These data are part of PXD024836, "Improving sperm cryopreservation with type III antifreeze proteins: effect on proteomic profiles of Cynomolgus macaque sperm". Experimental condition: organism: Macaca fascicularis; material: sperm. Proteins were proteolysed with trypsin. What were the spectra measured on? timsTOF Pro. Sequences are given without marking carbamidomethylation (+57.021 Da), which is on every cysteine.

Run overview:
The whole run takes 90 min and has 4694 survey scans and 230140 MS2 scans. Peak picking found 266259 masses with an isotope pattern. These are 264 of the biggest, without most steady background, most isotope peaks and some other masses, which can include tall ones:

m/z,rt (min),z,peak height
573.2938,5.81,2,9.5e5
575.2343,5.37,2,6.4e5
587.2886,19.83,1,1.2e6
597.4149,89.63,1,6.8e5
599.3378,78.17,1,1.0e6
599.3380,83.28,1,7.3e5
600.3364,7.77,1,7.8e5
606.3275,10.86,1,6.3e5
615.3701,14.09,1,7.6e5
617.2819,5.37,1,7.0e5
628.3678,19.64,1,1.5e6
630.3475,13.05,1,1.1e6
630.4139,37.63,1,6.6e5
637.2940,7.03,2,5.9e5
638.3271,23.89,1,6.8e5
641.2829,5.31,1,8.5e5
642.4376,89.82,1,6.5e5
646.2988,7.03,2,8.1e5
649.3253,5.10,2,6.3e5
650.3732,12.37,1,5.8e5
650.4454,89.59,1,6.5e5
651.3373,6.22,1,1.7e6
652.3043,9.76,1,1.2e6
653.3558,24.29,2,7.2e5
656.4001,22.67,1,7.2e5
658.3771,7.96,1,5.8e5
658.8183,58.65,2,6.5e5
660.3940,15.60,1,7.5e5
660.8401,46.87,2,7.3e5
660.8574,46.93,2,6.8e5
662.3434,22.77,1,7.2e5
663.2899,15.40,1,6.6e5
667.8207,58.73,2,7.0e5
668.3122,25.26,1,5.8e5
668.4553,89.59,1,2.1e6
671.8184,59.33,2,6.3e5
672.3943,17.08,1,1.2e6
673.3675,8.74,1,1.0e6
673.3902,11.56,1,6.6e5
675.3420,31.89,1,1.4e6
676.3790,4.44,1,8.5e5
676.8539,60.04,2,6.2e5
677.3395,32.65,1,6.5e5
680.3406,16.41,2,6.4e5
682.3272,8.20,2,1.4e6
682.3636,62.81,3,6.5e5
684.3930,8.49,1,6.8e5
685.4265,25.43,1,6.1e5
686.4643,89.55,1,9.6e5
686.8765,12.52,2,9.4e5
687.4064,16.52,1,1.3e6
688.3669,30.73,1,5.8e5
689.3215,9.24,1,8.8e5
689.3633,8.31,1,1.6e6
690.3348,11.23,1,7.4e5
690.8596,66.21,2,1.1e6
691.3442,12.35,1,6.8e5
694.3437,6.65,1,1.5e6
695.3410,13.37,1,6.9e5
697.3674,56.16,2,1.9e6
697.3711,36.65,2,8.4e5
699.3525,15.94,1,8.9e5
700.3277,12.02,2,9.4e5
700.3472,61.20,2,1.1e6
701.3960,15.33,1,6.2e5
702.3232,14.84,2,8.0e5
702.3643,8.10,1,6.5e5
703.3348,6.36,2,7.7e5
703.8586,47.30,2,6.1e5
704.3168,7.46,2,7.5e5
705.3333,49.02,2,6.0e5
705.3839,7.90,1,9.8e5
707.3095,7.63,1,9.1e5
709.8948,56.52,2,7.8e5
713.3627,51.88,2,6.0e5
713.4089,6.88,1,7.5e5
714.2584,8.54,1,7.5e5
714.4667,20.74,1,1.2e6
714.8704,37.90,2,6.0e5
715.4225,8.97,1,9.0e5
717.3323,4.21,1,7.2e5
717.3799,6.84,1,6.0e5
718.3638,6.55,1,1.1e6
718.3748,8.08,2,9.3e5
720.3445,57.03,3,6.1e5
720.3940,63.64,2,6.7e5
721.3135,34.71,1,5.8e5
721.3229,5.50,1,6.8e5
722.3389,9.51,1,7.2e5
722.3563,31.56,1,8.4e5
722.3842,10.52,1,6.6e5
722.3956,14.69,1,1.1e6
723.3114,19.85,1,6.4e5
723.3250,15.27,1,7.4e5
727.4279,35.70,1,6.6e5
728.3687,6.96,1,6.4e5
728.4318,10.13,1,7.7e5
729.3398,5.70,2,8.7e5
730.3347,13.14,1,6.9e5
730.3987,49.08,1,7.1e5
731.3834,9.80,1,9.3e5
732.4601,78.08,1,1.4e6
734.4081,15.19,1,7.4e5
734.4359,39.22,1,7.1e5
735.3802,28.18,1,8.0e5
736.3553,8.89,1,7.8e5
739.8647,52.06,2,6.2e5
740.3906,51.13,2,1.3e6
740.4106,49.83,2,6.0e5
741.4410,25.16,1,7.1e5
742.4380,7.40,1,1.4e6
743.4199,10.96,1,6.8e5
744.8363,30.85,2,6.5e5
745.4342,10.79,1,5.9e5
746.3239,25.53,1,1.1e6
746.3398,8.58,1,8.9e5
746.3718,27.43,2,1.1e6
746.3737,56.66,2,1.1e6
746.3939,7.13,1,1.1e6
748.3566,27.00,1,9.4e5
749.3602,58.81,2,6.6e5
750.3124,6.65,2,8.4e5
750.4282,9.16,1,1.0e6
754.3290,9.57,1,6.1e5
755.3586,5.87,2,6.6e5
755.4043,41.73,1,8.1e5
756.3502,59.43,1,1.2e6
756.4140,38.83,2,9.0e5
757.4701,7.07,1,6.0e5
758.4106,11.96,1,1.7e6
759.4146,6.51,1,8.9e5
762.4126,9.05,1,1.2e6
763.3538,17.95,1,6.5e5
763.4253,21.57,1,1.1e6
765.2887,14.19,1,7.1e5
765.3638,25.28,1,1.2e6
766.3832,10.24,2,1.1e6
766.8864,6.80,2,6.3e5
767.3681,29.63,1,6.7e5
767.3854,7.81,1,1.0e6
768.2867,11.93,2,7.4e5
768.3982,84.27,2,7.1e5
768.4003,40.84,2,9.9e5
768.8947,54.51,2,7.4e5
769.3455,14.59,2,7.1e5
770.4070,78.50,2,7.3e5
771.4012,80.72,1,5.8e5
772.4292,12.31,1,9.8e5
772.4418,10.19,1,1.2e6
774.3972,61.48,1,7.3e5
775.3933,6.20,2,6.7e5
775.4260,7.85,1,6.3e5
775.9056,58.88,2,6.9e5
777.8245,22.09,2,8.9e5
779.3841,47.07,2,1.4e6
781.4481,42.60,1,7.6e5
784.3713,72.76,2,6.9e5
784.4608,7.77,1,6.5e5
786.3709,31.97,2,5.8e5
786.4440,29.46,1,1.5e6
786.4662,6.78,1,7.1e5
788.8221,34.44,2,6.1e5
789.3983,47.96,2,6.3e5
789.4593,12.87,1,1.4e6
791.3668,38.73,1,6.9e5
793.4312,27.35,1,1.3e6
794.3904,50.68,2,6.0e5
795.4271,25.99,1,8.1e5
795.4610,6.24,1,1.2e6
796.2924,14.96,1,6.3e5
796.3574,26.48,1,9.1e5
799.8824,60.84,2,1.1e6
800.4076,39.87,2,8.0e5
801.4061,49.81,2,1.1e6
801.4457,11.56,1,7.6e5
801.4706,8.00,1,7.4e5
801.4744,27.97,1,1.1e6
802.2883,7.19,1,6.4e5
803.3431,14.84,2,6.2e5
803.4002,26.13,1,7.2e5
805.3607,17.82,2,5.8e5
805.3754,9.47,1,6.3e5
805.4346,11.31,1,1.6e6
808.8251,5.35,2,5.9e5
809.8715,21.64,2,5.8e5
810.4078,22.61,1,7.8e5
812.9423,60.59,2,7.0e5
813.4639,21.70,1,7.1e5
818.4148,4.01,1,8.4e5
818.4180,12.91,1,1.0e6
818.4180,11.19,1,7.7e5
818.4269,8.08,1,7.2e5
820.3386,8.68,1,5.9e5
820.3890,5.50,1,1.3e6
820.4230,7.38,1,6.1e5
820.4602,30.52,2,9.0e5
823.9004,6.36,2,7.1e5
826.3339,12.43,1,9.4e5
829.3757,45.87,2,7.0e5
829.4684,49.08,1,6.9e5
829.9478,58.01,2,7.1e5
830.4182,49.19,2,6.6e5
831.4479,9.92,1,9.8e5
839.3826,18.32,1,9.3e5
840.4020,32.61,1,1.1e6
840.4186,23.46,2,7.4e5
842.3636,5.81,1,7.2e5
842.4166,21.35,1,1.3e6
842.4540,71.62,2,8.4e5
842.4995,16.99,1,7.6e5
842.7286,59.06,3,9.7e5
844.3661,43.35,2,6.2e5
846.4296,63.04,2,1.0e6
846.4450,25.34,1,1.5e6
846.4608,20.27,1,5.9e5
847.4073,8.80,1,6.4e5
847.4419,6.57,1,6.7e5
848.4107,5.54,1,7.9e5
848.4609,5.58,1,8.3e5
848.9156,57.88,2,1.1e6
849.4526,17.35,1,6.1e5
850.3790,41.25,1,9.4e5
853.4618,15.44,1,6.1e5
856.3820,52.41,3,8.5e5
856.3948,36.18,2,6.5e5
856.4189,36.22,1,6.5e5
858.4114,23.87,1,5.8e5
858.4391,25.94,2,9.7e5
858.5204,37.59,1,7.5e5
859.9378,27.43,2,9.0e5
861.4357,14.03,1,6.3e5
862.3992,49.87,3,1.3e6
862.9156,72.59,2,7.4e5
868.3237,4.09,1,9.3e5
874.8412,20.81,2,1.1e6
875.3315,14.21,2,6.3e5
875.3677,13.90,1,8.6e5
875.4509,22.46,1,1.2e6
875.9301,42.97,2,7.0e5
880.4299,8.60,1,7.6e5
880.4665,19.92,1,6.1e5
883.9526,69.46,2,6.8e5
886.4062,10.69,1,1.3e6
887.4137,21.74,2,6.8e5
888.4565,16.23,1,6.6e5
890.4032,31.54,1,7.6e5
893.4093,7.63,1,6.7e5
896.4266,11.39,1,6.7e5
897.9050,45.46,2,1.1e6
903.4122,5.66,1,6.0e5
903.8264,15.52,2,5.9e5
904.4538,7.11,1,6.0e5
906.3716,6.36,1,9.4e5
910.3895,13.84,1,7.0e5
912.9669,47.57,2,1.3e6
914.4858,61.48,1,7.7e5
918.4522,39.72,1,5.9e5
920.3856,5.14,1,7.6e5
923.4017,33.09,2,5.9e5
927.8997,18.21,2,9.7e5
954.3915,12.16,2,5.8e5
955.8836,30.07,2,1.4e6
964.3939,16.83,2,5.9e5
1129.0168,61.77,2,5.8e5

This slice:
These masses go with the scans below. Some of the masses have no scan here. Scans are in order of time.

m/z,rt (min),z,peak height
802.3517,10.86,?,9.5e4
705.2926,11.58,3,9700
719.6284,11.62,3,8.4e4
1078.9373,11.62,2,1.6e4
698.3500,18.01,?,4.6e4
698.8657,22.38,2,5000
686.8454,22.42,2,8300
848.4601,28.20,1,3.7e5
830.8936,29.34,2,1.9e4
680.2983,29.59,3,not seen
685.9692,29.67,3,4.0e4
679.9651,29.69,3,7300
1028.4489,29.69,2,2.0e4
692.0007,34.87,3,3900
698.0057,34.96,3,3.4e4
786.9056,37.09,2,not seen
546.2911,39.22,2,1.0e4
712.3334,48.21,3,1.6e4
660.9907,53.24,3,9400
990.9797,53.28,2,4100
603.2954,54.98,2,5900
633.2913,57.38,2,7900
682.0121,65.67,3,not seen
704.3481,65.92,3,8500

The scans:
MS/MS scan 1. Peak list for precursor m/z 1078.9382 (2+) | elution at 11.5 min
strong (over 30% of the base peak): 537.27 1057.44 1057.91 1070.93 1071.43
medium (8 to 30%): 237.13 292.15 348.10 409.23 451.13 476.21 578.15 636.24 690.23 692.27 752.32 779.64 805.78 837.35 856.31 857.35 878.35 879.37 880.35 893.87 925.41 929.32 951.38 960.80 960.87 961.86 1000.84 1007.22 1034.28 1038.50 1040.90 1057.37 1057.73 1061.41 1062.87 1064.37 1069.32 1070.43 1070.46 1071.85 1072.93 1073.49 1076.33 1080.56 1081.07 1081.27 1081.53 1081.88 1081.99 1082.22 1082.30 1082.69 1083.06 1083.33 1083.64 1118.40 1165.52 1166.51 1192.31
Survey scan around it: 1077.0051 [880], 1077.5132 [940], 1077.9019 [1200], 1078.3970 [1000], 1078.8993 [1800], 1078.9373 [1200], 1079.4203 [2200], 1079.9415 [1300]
What it could be:
#1 VHK[Carbamyl]ECCHGDLLECADDR, probability 25%
#2 another sequence or form, probability 75%
Fragment matches:
- b2, 237.13
- y4, 476.21
- b4, 537.27
- y5, 636.24
- b12-H2O^2+, 752.32
- b6, 857.35
- y7, 878.35
- y15^2+, 960.87
- parent-NH3^2+, 1070.43

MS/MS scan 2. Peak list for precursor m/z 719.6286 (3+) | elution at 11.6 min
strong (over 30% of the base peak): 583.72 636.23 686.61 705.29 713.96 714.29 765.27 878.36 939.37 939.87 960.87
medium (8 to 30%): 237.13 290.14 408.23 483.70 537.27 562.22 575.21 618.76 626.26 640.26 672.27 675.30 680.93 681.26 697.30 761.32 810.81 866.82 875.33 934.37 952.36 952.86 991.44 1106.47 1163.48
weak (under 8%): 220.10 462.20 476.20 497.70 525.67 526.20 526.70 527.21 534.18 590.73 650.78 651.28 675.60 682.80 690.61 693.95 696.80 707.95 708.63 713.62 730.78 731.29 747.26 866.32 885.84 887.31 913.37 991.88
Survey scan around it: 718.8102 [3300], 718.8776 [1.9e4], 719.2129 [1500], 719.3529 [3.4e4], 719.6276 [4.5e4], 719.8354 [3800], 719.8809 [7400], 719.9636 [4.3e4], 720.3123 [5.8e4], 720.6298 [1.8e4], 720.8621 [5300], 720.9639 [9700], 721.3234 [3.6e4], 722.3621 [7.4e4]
What it could be:
#1 VHK[Carbamyl]ECCHGDLLECADDR, probability 90%
Fragment matches:
- b2, 237.13
- y2, 290.14
- b3, 408.23
- y4, 476.20
- b7^2+, 497.70
- b8^2+, 526.20
- b8^2+ isotope, 526.70
- b8^2+ 2nd isotope, 527.21
- b4, 537.27
- b9-NH3^2+, 575.21
- b9^2+, 583.72
- y5, 636.23
- b10^2+, 640.26
- y11^2+, 650.78
- y11^2+ isotope, 651.28
- y16^3+, 686.61
- b11^2+, 696.80
- b5, 697.30
- parent-H2O^3+, 713.62
- parent-NH3^3+, 713.96
- parent-NH3^3+ isotope, 714.29
- y12^2+, 730.78
- y12^2+ isotope, 731.29
- y6-H2O, 747.26
- b12^2+, 761.32
- y6, 765.27
- y13^2+, 810.81
- y14-H2O^2+, 866.32
- y14-NH3^2+, 866.82
- y14^2+, 875.33
- y7, 878.36
- b15^2+, 934.37
- y15-NH3^2+, 952.36
- y15-NH3^2+ isotope, 952.86
- y15^2+, 960.87
- y8, 991.44
- b16^2+, 991.88
- y9, 1106.47
- y10, 1163.48

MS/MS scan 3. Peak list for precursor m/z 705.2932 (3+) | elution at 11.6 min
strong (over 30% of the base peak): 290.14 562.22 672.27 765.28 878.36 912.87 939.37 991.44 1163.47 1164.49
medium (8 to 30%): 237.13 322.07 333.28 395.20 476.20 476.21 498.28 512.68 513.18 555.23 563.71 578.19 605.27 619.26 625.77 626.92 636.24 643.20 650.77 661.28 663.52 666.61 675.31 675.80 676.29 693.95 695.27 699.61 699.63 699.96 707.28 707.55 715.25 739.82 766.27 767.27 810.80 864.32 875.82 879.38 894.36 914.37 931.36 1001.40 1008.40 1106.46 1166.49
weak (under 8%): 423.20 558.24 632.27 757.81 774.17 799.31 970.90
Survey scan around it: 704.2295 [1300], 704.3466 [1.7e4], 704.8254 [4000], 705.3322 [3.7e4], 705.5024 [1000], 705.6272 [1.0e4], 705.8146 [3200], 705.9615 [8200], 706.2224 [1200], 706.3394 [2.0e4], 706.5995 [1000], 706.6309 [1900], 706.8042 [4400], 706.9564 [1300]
Relative to scan 2, this peptide measures about 43.01 Da lighter. Recurring here: that scan's y5, y6, y7, y8, y9, y10, y11^2+ and y13^2+. Moved by the same mass, divided by the ion's charge: that scan's b7^2+ to 476.20, b9^2+ to 562.22, b11^2+ to 675.31, b12^2+ to 739.82, b15^2+ to 912.87.
What it could be:
#1 VHKECCHGDLLECADDR, probability 99%
Fragment matches:
- b2, 237.13
- y2, 290.14
- HKE internal, 395.20
- HGDL internal, 423.20
- b7^2+, 476.20
- y4, 476.21
- HKEC internal, 555.23
- b9^2+, 562.22
- y5, 636.24
- y11^2+, 650.77
- y16^3+, 672.27
- b11^2+, 675.31
- parent-NH3^3+, 699.63
- b12^2+, 739.82
- y6, 765.28
- y13^2+, 810.80
- y7, 878.36
- b15^2+, 912.87
- y15^2+, 939.37
- y8, 991.44
- b8, 1008.40
- y9, 1106.46
- y10, 1163.47

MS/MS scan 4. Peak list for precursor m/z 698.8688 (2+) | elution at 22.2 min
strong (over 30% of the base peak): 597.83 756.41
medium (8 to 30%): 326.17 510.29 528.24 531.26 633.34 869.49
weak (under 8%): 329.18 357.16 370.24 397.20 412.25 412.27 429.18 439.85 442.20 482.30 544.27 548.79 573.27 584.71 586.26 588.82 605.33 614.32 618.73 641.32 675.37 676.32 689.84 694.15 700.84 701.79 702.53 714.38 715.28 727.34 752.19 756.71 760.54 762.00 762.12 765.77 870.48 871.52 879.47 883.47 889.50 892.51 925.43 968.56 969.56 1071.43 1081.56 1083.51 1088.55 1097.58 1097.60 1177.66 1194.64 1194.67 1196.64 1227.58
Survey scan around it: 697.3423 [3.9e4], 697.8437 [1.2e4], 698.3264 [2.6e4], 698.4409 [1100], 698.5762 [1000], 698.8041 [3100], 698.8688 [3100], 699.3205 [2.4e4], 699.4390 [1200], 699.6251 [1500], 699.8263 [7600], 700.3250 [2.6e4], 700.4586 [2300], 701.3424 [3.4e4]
What it could be:
#1 MAPEVLPKPQMR, probability 99%
Fragment matches:
- PEV internal, 326.17
- PQM internal, 357.16
- APEV internal, 397.20
- b4, 429.18
- b5, 528.24
- y4, 531.26
- y10-H2O^2+, 588.82
- y10^2+, 597.83
- y11^2+, 633.34
- b6, 641.32
- y6, 756.41
- y7, 869.49
- y8, 968.56
- y9, 1097.60
- y10, 1194.67

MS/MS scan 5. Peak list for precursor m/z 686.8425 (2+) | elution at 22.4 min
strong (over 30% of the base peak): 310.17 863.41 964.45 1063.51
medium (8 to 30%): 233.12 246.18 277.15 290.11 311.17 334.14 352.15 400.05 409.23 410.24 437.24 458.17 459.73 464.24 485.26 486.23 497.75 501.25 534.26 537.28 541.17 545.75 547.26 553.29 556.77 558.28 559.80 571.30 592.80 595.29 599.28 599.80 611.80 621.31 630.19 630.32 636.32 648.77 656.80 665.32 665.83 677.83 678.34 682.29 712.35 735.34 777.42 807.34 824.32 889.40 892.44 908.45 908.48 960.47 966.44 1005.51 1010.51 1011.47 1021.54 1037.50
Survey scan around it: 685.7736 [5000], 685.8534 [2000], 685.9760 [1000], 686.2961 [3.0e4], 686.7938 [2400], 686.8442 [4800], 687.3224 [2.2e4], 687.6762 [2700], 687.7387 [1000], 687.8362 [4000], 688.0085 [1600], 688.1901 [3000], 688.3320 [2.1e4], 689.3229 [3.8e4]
What it could be:
#1 TSYLMRPDVYK, probability 99%
Fragment matches:
- y2, 310.17
- y5^2+, 311.17
- b3-H2O, 334.14
- b3, 352.15
- y9^2+, 592.80
- y5, 621.31
- y10^2+, 636.32
- parent-H2O^2+, 677.83
- parent-NH3^2+, 678.34
- b6-NH3, 735.34
- y6, 777.42
- y7, 908.48
- b8, 964.45
- y8, 1021.54
- b9, 1063.51

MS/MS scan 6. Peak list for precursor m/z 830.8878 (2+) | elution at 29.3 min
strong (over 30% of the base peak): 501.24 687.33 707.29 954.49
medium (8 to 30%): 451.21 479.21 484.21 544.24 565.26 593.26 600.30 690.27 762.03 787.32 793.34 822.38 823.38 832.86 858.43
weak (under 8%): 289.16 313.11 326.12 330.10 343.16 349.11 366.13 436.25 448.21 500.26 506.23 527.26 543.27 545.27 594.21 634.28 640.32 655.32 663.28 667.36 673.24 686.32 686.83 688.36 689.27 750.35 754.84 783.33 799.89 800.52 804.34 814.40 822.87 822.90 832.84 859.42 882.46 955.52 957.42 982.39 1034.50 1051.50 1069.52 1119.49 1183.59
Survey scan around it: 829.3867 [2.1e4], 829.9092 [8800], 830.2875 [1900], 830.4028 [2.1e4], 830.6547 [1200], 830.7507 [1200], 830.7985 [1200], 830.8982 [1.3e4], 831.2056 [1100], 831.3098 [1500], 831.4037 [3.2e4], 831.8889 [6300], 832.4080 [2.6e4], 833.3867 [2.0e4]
What it could be:
#1 YSDLNNPGLSVPDNR, probability 99%
Fragment matches:
- y2, 289.16
- DLN internal, 343.16
- b3, 366.13
- a4, 451.21
- b4, 479.21
- y4-NH3, 484.21
- y4, 501.24
- b5, 593.26
- y5, 600.30
- y6, 687.33
- b6-H2O, 689.27
- b6-NH3, 690.27
- b6, 707.29
- b7-NH3, 787.32
- b7, 804.34
- parent-NH3^2+, 822.38
- y9, 954.49
- b9-NH3, 957.42
- y10-NH3, 1051.50

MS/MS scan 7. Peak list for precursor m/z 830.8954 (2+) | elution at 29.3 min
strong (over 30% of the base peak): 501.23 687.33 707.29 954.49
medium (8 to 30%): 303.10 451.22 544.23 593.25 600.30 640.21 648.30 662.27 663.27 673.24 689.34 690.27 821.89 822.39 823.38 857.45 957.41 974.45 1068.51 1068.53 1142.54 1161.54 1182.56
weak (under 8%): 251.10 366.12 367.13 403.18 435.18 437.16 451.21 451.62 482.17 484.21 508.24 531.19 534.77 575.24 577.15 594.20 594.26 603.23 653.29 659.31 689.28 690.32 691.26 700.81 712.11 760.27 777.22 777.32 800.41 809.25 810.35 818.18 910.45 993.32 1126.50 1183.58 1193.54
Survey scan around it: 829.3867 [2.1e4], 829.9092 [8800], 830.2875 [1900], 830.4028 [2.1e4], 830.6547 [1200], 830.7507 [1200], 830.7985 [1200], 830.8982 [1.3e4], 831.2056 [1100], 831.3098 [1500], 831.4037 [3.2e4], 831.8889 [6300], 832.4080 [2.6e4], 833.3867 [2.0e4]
The same precursor as scan 6 and at about the same time. The peaks in common include scan 6's b5, b6, y4, y5, y6 and y9.
What it could be:
#1 YSDLNNPGLSVPDNR, probability 99%
Fragment matches:
- b2, 251.10
- y4-NH3, 484.21
- y4, 501.23
- y10^2+, 534.77
- b5-H2O, 575.24
- b5, 593.25
- y5, 600.30
- y6, 687.33
- b6-H2O, 689.28
- b6-NH3, 690.27
- b6, 707.29
- y7, 800.41
- parent-H2O^2+, 821.89
- parent-H2O^2+ isotope, 822.39
- y8, 857.45
- y9, 954.49
- b9-NH3, 957.41
- b9, 974.45
- y10, 1068.53
- b11-H2O, 1142.54
- y11, 1182.56

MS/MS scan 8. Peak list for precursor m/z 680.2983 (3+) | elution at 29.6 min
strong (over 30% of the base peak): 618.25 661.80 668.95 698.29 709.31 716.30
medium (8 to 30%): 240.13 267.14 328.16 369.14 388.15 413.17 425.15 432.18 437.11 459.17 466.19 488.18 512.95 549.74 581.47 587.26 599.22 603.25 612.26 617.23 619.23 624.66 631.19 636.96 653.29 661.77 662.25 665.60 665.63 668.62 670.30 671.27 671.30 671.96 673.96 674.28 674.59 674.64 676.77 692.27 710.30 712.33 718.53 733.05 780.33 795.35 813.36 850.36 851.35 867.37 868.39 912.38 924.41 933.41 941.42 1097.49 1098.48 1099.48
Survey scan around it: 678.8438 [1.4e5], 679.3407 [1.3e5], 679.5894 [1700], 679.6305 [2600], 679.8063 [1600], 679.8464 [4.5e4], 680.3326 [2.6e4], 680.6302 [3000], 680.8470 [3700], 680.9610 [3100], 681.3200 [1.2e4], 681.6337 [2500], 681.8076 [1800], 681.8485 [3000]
What it could be: no reliable match

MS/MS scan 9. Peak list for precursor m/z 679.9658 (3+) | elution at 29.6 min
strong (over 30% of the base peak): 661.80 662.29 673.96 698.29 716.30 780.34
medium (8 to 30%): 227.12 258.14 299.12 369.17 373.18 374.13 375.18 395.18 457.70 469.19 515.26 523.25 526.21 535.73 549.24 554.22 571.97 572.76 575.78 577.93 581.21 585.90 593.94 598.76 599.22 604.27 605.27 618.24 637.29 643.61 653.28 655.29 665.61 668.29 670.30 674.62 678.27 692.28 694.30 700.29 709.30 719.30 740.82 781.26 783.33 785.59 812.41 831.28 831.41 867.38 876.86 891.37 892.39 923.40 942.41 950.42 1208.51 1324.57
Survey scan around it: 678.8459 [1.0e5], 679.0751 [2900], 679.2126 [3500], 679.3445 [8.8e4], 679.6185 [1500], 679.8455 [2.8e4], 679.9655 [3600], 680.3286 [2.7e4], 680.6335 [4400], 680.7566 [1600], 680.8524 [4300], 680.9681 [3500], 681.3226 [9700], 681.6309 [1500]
What it could be:
#1 EKEDDVPQFT[Dehydrated]SAGENFDK, probability 40%
#2 another sequence or form, probability 60%
Fragment matches:
- b2, 258.14
- b3-H2O, 369.17
- y4, 523.25
- b9-H2O^2+, 535.73
- y10^2+, 549.24
- b5-H2O, 599.22
- y11-H2O^2+, 604.27
- y12-NH3^2+, 653.28
- y12^2+, 661.80
- parent-H2O^3+, 673.96
- y6-NH3, 692.28
- b6-H2O, 698.29
- y6, 709.30
- b6, 716.30
- y7, 780.34
- y8, 867.38
- b8-H2O, 923.40
- y9, 950.42
- y11-NH3, 1208.51

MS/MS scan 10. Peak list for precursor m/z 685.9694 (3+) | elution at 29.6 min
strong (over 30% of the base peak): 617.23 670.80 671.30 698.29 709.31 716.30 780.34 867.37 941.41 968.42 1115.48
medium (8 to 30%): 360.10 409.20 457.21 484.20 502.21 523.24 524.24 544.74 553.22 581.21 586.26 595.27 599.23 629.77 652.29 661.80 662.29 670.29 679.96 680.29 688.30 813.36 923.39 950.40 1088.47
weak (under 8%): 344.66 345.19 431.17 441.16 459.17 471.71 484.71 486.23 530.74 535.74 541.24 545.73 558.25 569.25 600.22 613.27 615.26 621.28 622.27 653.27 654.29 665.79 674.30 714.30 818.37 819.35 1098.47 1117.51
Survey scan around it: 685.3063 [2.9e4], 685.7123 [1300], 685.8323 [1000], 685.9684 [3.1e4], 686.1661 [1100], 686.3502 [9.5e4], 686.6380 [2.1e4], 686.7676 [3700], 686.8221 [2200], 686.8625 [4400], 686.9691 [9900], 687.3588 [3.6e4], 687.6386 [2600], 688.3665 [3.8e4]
What it could be:
#1 EKEDDVPQFTSAGENFDK, probability 99%
Fragment matches:
- EDD internal, 360.10
- y3, 409.20
- EDDV internal, 459.17
- b4-H2O, 484.20
- y9^2+, 484.71
- b4, 502.21
- y4, 523.24
- b9-H2O^2+, 535.74
- b9^2+, 544.74
- y10^2+, 558.25
- b10-H2O^2+, 586.26
- b10^2+, 595.27
- b5-H2O, 599.23
- y11-H2O^2+, 613.27
- b5, 617.23
- y11^2+, 622.27
- b11-H2O^2+, 629.77
- y5, 652.29
- y12-H2O^2+, 661.80
- y12-NH3^2+, 662.29
- b12-NH3^2+, 665.79
- y12^2+, 670.80
- y12^2+ isotope, 671.30
- b12^2+, 674.30
- parent-H2O^3+, 679.96
- parent-NH3^3+, 680.29
- a6, 688.30
- b6-H2O, 698.29
- y6, 709.31
- b6, 716.30
- y7, 780.34
- b7, 813.36
- y8, 867.37
- b8-H2O, 923.39
- b8, 941.41
- y9-H2O, 950.40
- y9, 968.42
- b9, 1088.47
- y10-NH3, 1098.47
- y10, 1115.48

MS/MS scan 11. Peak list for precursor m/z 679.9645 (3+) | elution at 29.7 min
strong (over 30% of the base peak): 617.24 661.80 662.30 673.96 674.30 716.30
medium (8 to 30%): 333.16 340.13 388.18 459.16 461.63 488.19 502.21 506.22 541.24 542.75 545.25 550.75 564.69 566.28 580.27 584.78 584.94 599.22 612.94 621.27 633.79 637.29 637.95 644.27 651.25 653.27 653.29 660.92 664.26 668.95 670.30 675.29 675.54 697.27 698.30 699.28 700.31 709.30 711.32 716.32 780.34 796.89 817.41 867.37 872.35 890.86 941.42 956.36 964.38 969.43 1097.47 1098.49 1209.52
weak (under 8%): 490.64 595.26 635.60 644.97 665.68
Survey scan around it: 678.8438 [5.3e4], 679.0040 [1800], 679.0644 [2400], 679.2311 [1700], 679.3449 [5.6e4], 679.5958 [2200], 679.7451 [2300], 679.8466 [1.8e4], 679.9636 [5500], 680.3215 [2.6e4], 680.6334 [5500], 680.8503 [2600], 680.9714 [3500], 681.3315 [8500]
What it could be:
#1 EKEDDVPQFT[Dehydrated]SAGENFDK, probability 40%
#2 another sequence or form, probability 60%
Fragment matches:
- EDDV internal, 459.16
- KEDD internal, 488.19
- b4, 502.21
- y4-NH3, 506.22
- b5-H2O, 599.22
- b5, 617.24
- b11-NH3^2+, 621.27
- y12-NH3^2+, 653.29
- y12^2+, 661.80
- y12^2+ isotope, 662.30
- parent-H2O^3+, 673.96
- parent-H2O^3+ isotope, 674.30
- b6-H2O, 698.30
- b6-NH3, 699.28
- y6, 709.30
- y13^2+, 711.32
- b6, 716.30
- y7, 780.34
- y8, 867.37
- y16^2+, 890.86
- b8, 941.42
- y10, 1097.47
- y10 isotope, 1098.49

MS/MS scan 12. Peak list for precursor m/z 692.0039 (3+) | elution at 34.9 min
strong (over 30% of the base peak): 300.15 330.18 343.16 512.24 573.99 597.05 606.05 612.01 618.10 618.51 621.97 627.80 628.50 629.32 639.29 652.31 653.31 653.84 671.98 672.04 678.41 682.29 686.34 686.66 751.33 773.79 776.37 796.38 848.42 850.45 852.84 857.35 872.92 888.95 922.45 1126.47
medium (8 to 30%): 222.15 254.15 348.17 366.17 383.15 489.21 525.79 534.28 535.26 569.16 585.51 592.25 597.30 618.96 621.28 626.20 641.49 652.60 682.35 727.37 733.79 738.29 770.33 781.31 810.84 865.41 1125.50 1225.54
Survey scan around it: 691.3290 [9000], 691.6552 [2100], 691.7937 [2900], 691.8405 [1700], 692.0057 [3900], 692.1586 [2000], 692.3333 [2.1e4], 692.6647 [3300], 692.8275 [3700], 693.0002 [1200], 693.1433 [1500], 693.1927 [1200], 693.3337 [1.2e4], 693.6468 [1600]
What it could be:
#1 FT[Dehydrated]VHGKPTVEDLEEFSEK, probability 35%
#2 another sequence or form, probability 65%
Fragment matches:
- b3, 330.18
- b11^2+, 597.30
- y5-H2O, 621.28
- y5, 639.29
- b12^2+, 653.84
- parent-NH3^3+, 686.34
- b8, 850.45
- y15^2+, 872.92
- y16^2+, 922.45
- y9, 1125.50

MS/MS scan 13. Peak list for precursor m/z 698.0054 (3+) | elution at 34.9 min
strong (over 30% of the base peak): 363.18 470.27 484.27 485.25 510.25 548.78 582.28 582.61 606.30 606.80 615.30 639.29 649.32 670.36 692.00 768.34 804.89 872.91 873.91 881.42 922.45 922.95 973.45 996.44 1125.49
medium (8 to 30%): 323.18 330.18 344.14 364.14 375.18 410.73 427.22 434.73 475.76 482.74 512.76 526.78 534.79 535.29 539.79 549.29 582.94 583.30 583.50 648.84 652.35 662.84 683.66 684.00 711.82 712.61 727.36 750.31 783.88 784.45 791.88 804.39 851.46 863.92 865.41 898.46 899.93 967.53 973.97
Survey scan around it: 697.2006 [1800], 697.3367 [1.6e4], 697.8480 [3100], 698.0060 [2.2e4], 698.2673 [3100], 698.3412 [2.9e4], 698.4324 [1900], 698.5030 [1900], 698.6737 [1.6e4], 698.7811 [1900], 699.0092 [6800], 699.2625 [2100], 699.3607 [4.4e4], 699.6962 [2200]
What it could be:
#1 FTVHGKPTVEDLEEFSEK, probability 99%
Fragment matches:
- HGK internal, 323.18
- b3-H2O, 330.18
- VED internal, 344.14
- y3, 363.18
- PTVE internal, 427.22
- b8^2+, 434.73
- b9-NH3^2+, 475.76
- b9^2+, 484.27
- b4, 485.25
- y4, 510.25
- b10-H2O^2+, 539.79
- b10^2+, 548.78
- y15^3+, 582.28
- y15^3+ isotope, 582.61
- b11^2+, 606.30
- b11^2+ isotope, 606.80
- y16^3+, 615.30
- y5, 639.29
- b6-H2O, 652.35
- b12^2+, 662.84
- b6, 670.36
- parent-H2O^3+, 692.00
- y12^2+, 711.82
- b13^2+, 727.36
- y6-H2O, 750.31
- y6, 768.34
- b14^2+, 791.88
- y14^2+, 804.39
- y15-H2O^2+, 863.92
- b15^2+, 865.41
- y15^2+, 872.91
- y7, 881.42
- b16-H2O^2+, 899.93
- y16^2+, 922.45
- b9, 967.53
- b17^2+, 973.45
- y8, 996.44
- y9, 1125.49

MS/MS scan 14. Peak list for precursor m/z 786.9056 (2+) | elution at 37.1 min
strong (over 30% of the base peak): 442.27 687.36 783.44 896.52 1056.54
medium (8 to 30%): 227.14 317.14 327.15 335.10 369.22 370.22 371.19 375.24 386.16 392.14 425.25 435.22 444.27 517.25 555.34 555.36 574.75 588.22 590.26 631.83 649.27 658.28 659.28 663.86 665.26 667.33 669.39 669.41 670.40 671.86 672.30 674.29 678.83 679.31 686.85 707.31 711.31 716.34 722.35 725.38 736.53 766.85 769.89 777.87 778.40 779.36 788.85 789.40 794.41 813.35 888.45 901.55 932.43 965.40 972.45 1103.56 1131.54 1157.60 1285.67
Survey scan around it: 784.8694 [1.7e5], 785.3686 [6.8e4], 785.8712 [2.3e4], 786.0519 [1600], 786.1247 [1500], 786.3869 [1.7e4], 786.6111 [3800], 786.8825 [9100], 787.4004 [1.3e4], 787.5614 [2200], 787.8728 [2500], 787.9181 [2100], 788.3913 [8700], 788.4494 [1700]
What it could be:
#1 ISSGATCLNNIPGIR, probability 99%
Fragment matches:
- y4-NH3, 425.25
- y4, 442.27
- b6, 517.25
- y5, 555.36
- b7-H2O, 659.28
- y6, 669.41
- y13^2+, 686.85
- y13^2+ isotope, 687.36
- parent-NH3^2+, 778.40
- y7, 783.44
- y8, 896.52
- y9, 1056.54
- b11, 1131.54
- y10, 1157.60
- y12, 1285.67

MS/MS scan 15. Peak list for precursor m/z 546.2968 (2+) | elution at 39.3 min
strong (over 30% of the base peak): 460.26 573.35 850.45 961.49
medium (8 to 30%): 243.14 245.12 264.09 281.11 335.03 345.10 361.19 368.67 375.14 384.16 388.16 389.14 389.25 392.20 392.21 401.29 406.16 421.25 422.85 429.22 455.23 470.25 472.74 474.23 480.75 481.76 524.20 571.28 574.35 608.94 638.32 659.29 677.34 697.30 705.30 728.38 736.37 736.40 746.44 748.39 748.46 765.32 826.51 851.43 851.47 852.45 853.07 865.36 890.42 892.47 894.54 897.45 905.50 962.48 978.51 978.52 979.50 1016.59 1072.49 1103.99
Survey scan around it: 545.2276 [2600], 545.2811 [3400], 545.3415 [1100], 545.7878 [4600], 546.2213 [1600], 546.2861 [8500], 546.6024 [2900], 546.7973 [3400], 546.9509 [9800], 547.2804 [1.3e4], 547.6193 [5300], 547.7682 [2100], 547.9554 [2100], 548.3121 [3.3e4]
What it could be:
#1 IQNYLVWR, probability 99%
Fragment matches:
- y2, 361.19
- y3, 460.26
- y4, 573.35
- y5, 736.40
- y6, 850.45
- y7-NH3, 961.49
- y7, 978.52

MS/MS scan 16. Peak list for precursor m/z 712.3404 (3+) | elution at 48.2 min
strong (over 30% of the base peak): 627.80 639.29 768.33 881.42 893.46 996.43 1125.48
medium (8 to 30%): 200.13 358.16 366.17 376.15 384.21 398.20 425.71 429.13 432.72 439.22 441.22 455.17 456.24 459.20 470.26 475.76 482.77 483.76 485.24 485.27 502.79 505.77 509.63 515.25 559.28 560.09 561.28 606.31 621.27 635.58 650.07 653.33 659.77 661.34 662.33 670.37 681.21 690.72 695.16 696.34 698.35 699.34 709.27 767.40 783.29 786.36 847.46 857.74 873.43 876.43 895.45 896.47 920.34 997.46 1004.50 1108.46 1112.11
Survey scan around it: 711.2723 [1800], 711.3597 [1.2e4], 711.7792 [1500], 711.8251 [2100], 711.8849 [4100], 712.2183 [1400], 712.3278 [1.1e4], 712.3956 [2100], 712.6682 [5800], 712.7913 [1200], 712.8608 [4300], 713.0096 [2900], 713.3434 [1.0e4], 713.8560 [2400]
What it could be: unidentified

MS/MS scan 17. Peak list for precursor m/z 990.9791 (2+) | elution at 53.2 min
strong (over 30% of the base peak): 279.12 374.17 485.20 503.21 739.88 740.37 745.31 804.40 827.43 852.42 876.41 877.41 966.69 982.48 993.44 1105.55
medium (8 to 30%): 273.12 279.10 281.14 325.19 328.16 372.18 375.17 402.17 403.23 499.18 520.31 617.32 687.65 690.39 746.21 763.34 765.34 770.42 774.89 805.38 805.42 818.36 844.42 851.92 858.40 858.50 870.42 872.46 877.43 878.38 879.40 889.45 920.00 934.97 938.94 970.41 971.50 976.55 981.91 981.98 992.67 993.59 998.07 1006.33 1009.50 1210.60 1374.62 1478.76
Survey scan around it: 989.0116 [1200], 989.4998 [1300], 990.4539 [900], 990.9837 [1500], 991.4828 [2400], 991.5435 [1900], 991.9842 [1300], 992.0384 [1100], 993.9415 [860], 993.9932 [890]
What it could be:
#1 ELMEPYIPHYTSLKPY, probability 85%
#2 another sequence or form, probability 15%
Fragment matches:
- b3, 374.17
- b4-H2O, 485.20
- b4, 503.21
- y4, 520.31
- y6-H2O, 690.39
- y12^2+, 739.88
- b6-H2O, 745.31
- b6, 763.34
- y13^2+, 804.40
- b14^2+, 851.92
- b7-H2O, 858.40
- b7, 876.41
- b7 isotope, 877.41
- parent-H2O^2+, 981.98
- parent-NH3^2+, 982.48
- y9, 1105.55
- b11, 1374.62
- y12, 1478.76

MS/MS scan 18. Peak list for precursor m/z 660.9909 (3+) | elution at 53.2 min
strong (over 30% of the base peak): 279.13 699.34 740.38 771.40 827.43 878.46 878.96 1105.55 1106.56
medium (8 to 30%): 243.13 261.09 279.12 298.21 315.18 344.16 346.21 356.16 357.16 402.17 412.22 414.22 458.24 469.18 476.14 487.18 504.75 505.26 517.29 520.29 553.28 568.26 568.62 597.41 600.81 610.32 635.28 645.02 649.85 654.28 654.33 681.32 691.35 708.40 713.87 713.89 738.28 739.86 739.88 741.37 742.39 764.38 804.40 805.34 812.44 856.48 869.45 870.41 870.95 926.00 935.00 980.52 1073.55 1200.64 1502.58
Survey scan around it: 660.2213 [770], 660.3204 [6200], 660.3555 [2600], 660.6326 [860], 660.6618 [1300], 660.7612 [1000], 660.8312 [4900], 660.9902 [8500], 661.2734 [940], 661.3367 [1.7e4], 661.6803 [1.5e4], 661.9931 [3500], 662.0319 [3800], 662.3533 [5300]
The same neutral mass as scan 17, in a different charge state and at about the same time. Recurring here: scan 17's y9, y12^2+ and y13^2+.
What it could be:
#1 ELMEPYIPHYTSLKPY, probability 99%
Fragment matches:
- b2, 243.13
- y2, 279.13
- b3-H2O, 356.16
- y8^2+, 504.75
- y9^2+, 553.28
- y10-H2O^2+, 600.81
- y11^2+, 691.35
- y6, 708.40
- y12^2+, 739.88
- y13^2+, 804.40
- y9, 1105.55
- y9 isotope, 1106.56
- y10-H2O, 1200.64

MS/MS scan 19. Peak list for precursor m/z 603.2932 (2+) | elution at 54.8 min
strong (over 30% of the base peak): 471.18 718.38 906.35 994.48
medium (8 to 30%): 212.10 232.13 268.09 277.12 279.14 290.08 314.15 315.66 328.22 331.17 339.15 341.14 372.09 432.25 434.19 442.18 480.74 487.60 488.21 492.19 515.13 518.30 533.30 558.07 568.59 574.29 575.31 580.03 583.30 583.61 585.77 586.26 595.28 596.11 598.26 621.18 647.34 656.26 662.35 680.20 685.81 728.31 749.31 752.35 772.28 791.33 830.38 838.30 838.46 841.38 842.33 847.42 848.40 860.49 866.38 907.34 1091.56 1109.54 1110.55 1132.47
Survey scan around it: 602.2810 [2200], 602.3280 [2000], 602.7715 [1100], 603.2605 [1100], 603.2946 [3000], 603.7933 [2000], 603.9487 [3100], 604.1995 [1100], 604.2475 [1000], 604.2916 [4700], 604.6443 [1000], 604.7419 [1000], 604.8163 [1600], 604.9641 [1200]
What it could be:
#1 PNFEANTTVGR, probability 99%
Fragment matches:
- b2, 212.10
- y6-NH3^2+, 315.66
- y4, 432.25
- b4-NH3, 471.18
- b4, 488.21
- y5, 533.30
- y6, 647.34
- b6-NH3, 656.26
- y7, 718.38
- y8-NH3, 830.38
- y8, 847.42
- y9, 994.48

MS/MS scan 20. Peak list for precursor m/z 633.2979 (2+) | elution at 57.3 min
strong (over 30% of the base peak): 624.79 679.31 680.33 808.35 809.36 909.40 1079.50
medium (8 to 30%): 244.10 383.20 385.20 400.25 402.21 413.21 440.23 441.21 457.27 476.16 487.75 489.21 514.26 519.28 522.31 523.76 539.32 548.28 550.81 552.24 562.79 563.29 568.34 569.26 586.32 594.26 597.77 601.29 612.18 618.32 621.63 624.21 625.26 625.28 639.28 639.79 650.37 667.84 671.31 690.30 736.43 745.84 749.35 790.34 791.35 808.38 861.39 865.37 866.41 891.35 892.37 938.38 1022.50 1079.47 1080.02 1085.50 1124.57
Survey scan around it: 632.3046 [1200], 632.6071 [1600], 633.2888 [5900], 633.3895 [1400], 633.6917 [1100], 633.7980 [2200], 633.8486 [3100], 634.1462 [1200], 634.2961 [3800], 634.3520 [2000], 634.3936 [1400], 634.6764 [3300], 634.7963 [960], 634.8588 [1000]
What it could be:
#1 WGLTEMFPER, probability 99%
Fragment matches:
- b2, 244.10
- y3-H2O, 383.20
- b4-H2O, 440.23
- y4, 548.28
- b5-H2O, 569.26
- parent-NH3^2+, 624.79
- y5, 679.31
- y6-H2O, 790.34
- y6-NH3, 791.35
- y6, 808.35
- b7, 865.37
- y7-NH3, 892.37
- y7, 909.40
- y8, 1022.50
- y9, 1079.50

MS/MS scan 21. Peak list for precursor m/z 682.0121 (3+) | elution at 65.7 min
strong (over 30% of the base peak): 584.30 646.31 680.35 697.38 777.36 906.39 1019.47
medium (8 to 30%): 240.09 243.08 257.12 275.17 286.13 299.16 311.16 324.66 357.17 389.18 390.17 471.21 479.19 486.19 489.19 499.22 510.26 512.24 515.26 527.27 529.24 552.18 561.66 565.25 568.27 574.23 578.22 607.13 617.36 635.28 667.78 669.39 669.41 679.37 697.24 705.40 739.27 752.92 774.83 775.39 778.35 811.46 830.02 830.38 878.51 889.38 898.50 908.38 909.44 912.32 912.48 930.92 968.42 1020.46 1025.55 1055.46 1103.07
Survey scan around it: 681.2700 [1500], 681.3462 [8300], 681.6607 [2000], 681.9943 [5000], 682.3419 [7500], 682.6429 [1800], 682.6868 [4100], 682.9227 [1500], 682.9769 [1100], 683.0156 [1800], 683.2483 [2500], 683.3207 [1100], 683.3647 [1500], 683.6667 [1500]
What it could be:
#1 IGQIDGLISQLEMDQQAGK, probability 90%
Fragment matches:
- y3, 275.17
- IDG internal, 286.13
- b3, 299.16
- y7^2+, 389.18
- b5, 527.27
- b6, 584.30
- y6, 646.31
- a7, 669.39
- b7-H2O, 679.37
- b7-NH3, 680.35
- b7, 697.38
- y7, 777.36
- y8, 906.39
- y9, 1019.47
- b10, 1025.55

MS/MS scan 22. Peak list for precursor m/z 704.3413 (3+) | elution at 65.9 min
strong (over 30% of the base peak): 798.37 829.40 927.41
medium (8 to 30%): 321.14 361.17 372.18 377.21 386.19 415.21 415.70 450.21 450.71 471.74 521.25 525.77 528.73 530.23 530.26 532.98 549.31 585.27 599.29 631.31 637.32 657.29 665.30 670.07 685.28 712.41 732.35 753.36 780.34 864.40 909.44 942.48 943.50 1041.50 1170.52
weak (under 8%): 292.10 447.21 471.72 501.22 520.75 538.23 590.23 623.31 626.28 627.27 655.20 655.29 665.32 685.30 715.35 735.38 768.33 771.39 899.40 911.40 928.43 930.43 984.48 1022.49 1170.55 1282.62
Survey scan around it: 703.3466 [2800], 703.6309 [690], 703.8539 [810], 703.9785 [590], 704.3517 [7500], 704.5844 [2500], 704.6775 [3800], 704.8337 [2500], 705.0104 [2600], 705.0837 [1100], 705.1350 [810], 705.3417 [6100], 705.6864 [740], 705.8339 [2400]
What it could be:
#1 FDGDHLLEIELPTTYYGK, probability 99%
Fragment matches:
- y7^2+, 415.21
- y8^2+, 471.74
- b9^2+, 520.75
- y4, 530.26
- b10^2+, 585.27
- y5, 631.31
- b6, 685.30
- y6, 732.35
- b7, 798.37
- y7, 829.40
- b8, 927.41
- y8, 942.48
- b9-H2O, 1022.49
- b11, 1282.62

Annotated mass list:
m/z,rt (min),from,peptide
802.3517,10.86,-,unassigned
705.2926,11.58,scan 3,VHKECCHGDLLECADDR
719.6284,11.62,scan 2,VHK[Carbamyl]ECCHGDLLECADDR
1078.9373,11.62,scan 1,VHK[Carbamyl]ECCHGDLLECADDR (only a guess)
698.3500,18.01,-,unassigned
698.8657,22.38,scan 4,MAPEVLPKPQMR
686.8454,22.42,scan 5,TSYLMRPDVYK
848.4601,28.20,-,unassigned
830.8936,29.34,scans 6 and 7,YSDLNNPGLSVPDNR
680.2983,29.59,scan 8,unassigned
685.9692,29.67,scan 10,EKEDDVPQFTSAGENFDK
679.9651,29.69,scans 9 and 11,EKEDDVPQFT[Dehydrated]SAGENFDK (only a guess)
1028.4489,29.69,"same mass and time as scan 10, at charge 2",EKEDDVPQFTSAGENFDK
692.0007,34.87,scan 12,FT[Dehydrated]VHGKPTVEDLEEFSEK (only a guess)
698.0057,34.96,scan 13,FTVHGKPTVEDLEEFSEK
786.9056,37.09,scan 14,ISSGATCLNNIPGIR
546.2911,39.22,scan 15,IQNYLVWR
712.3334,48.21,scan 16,unassigned
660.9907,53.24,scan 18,ELMEPYIPHYTSLKPY
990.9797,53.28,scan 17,ELMEPYIPHYTSLKPY
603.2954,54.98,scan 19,PNFEANTTVGR
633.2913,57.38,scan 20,WGLTEMFPER
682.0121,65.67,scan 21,IGQIDGLISQLEMDQQAGK
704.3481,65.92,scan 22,FDGDHLLEIELPTTYYGK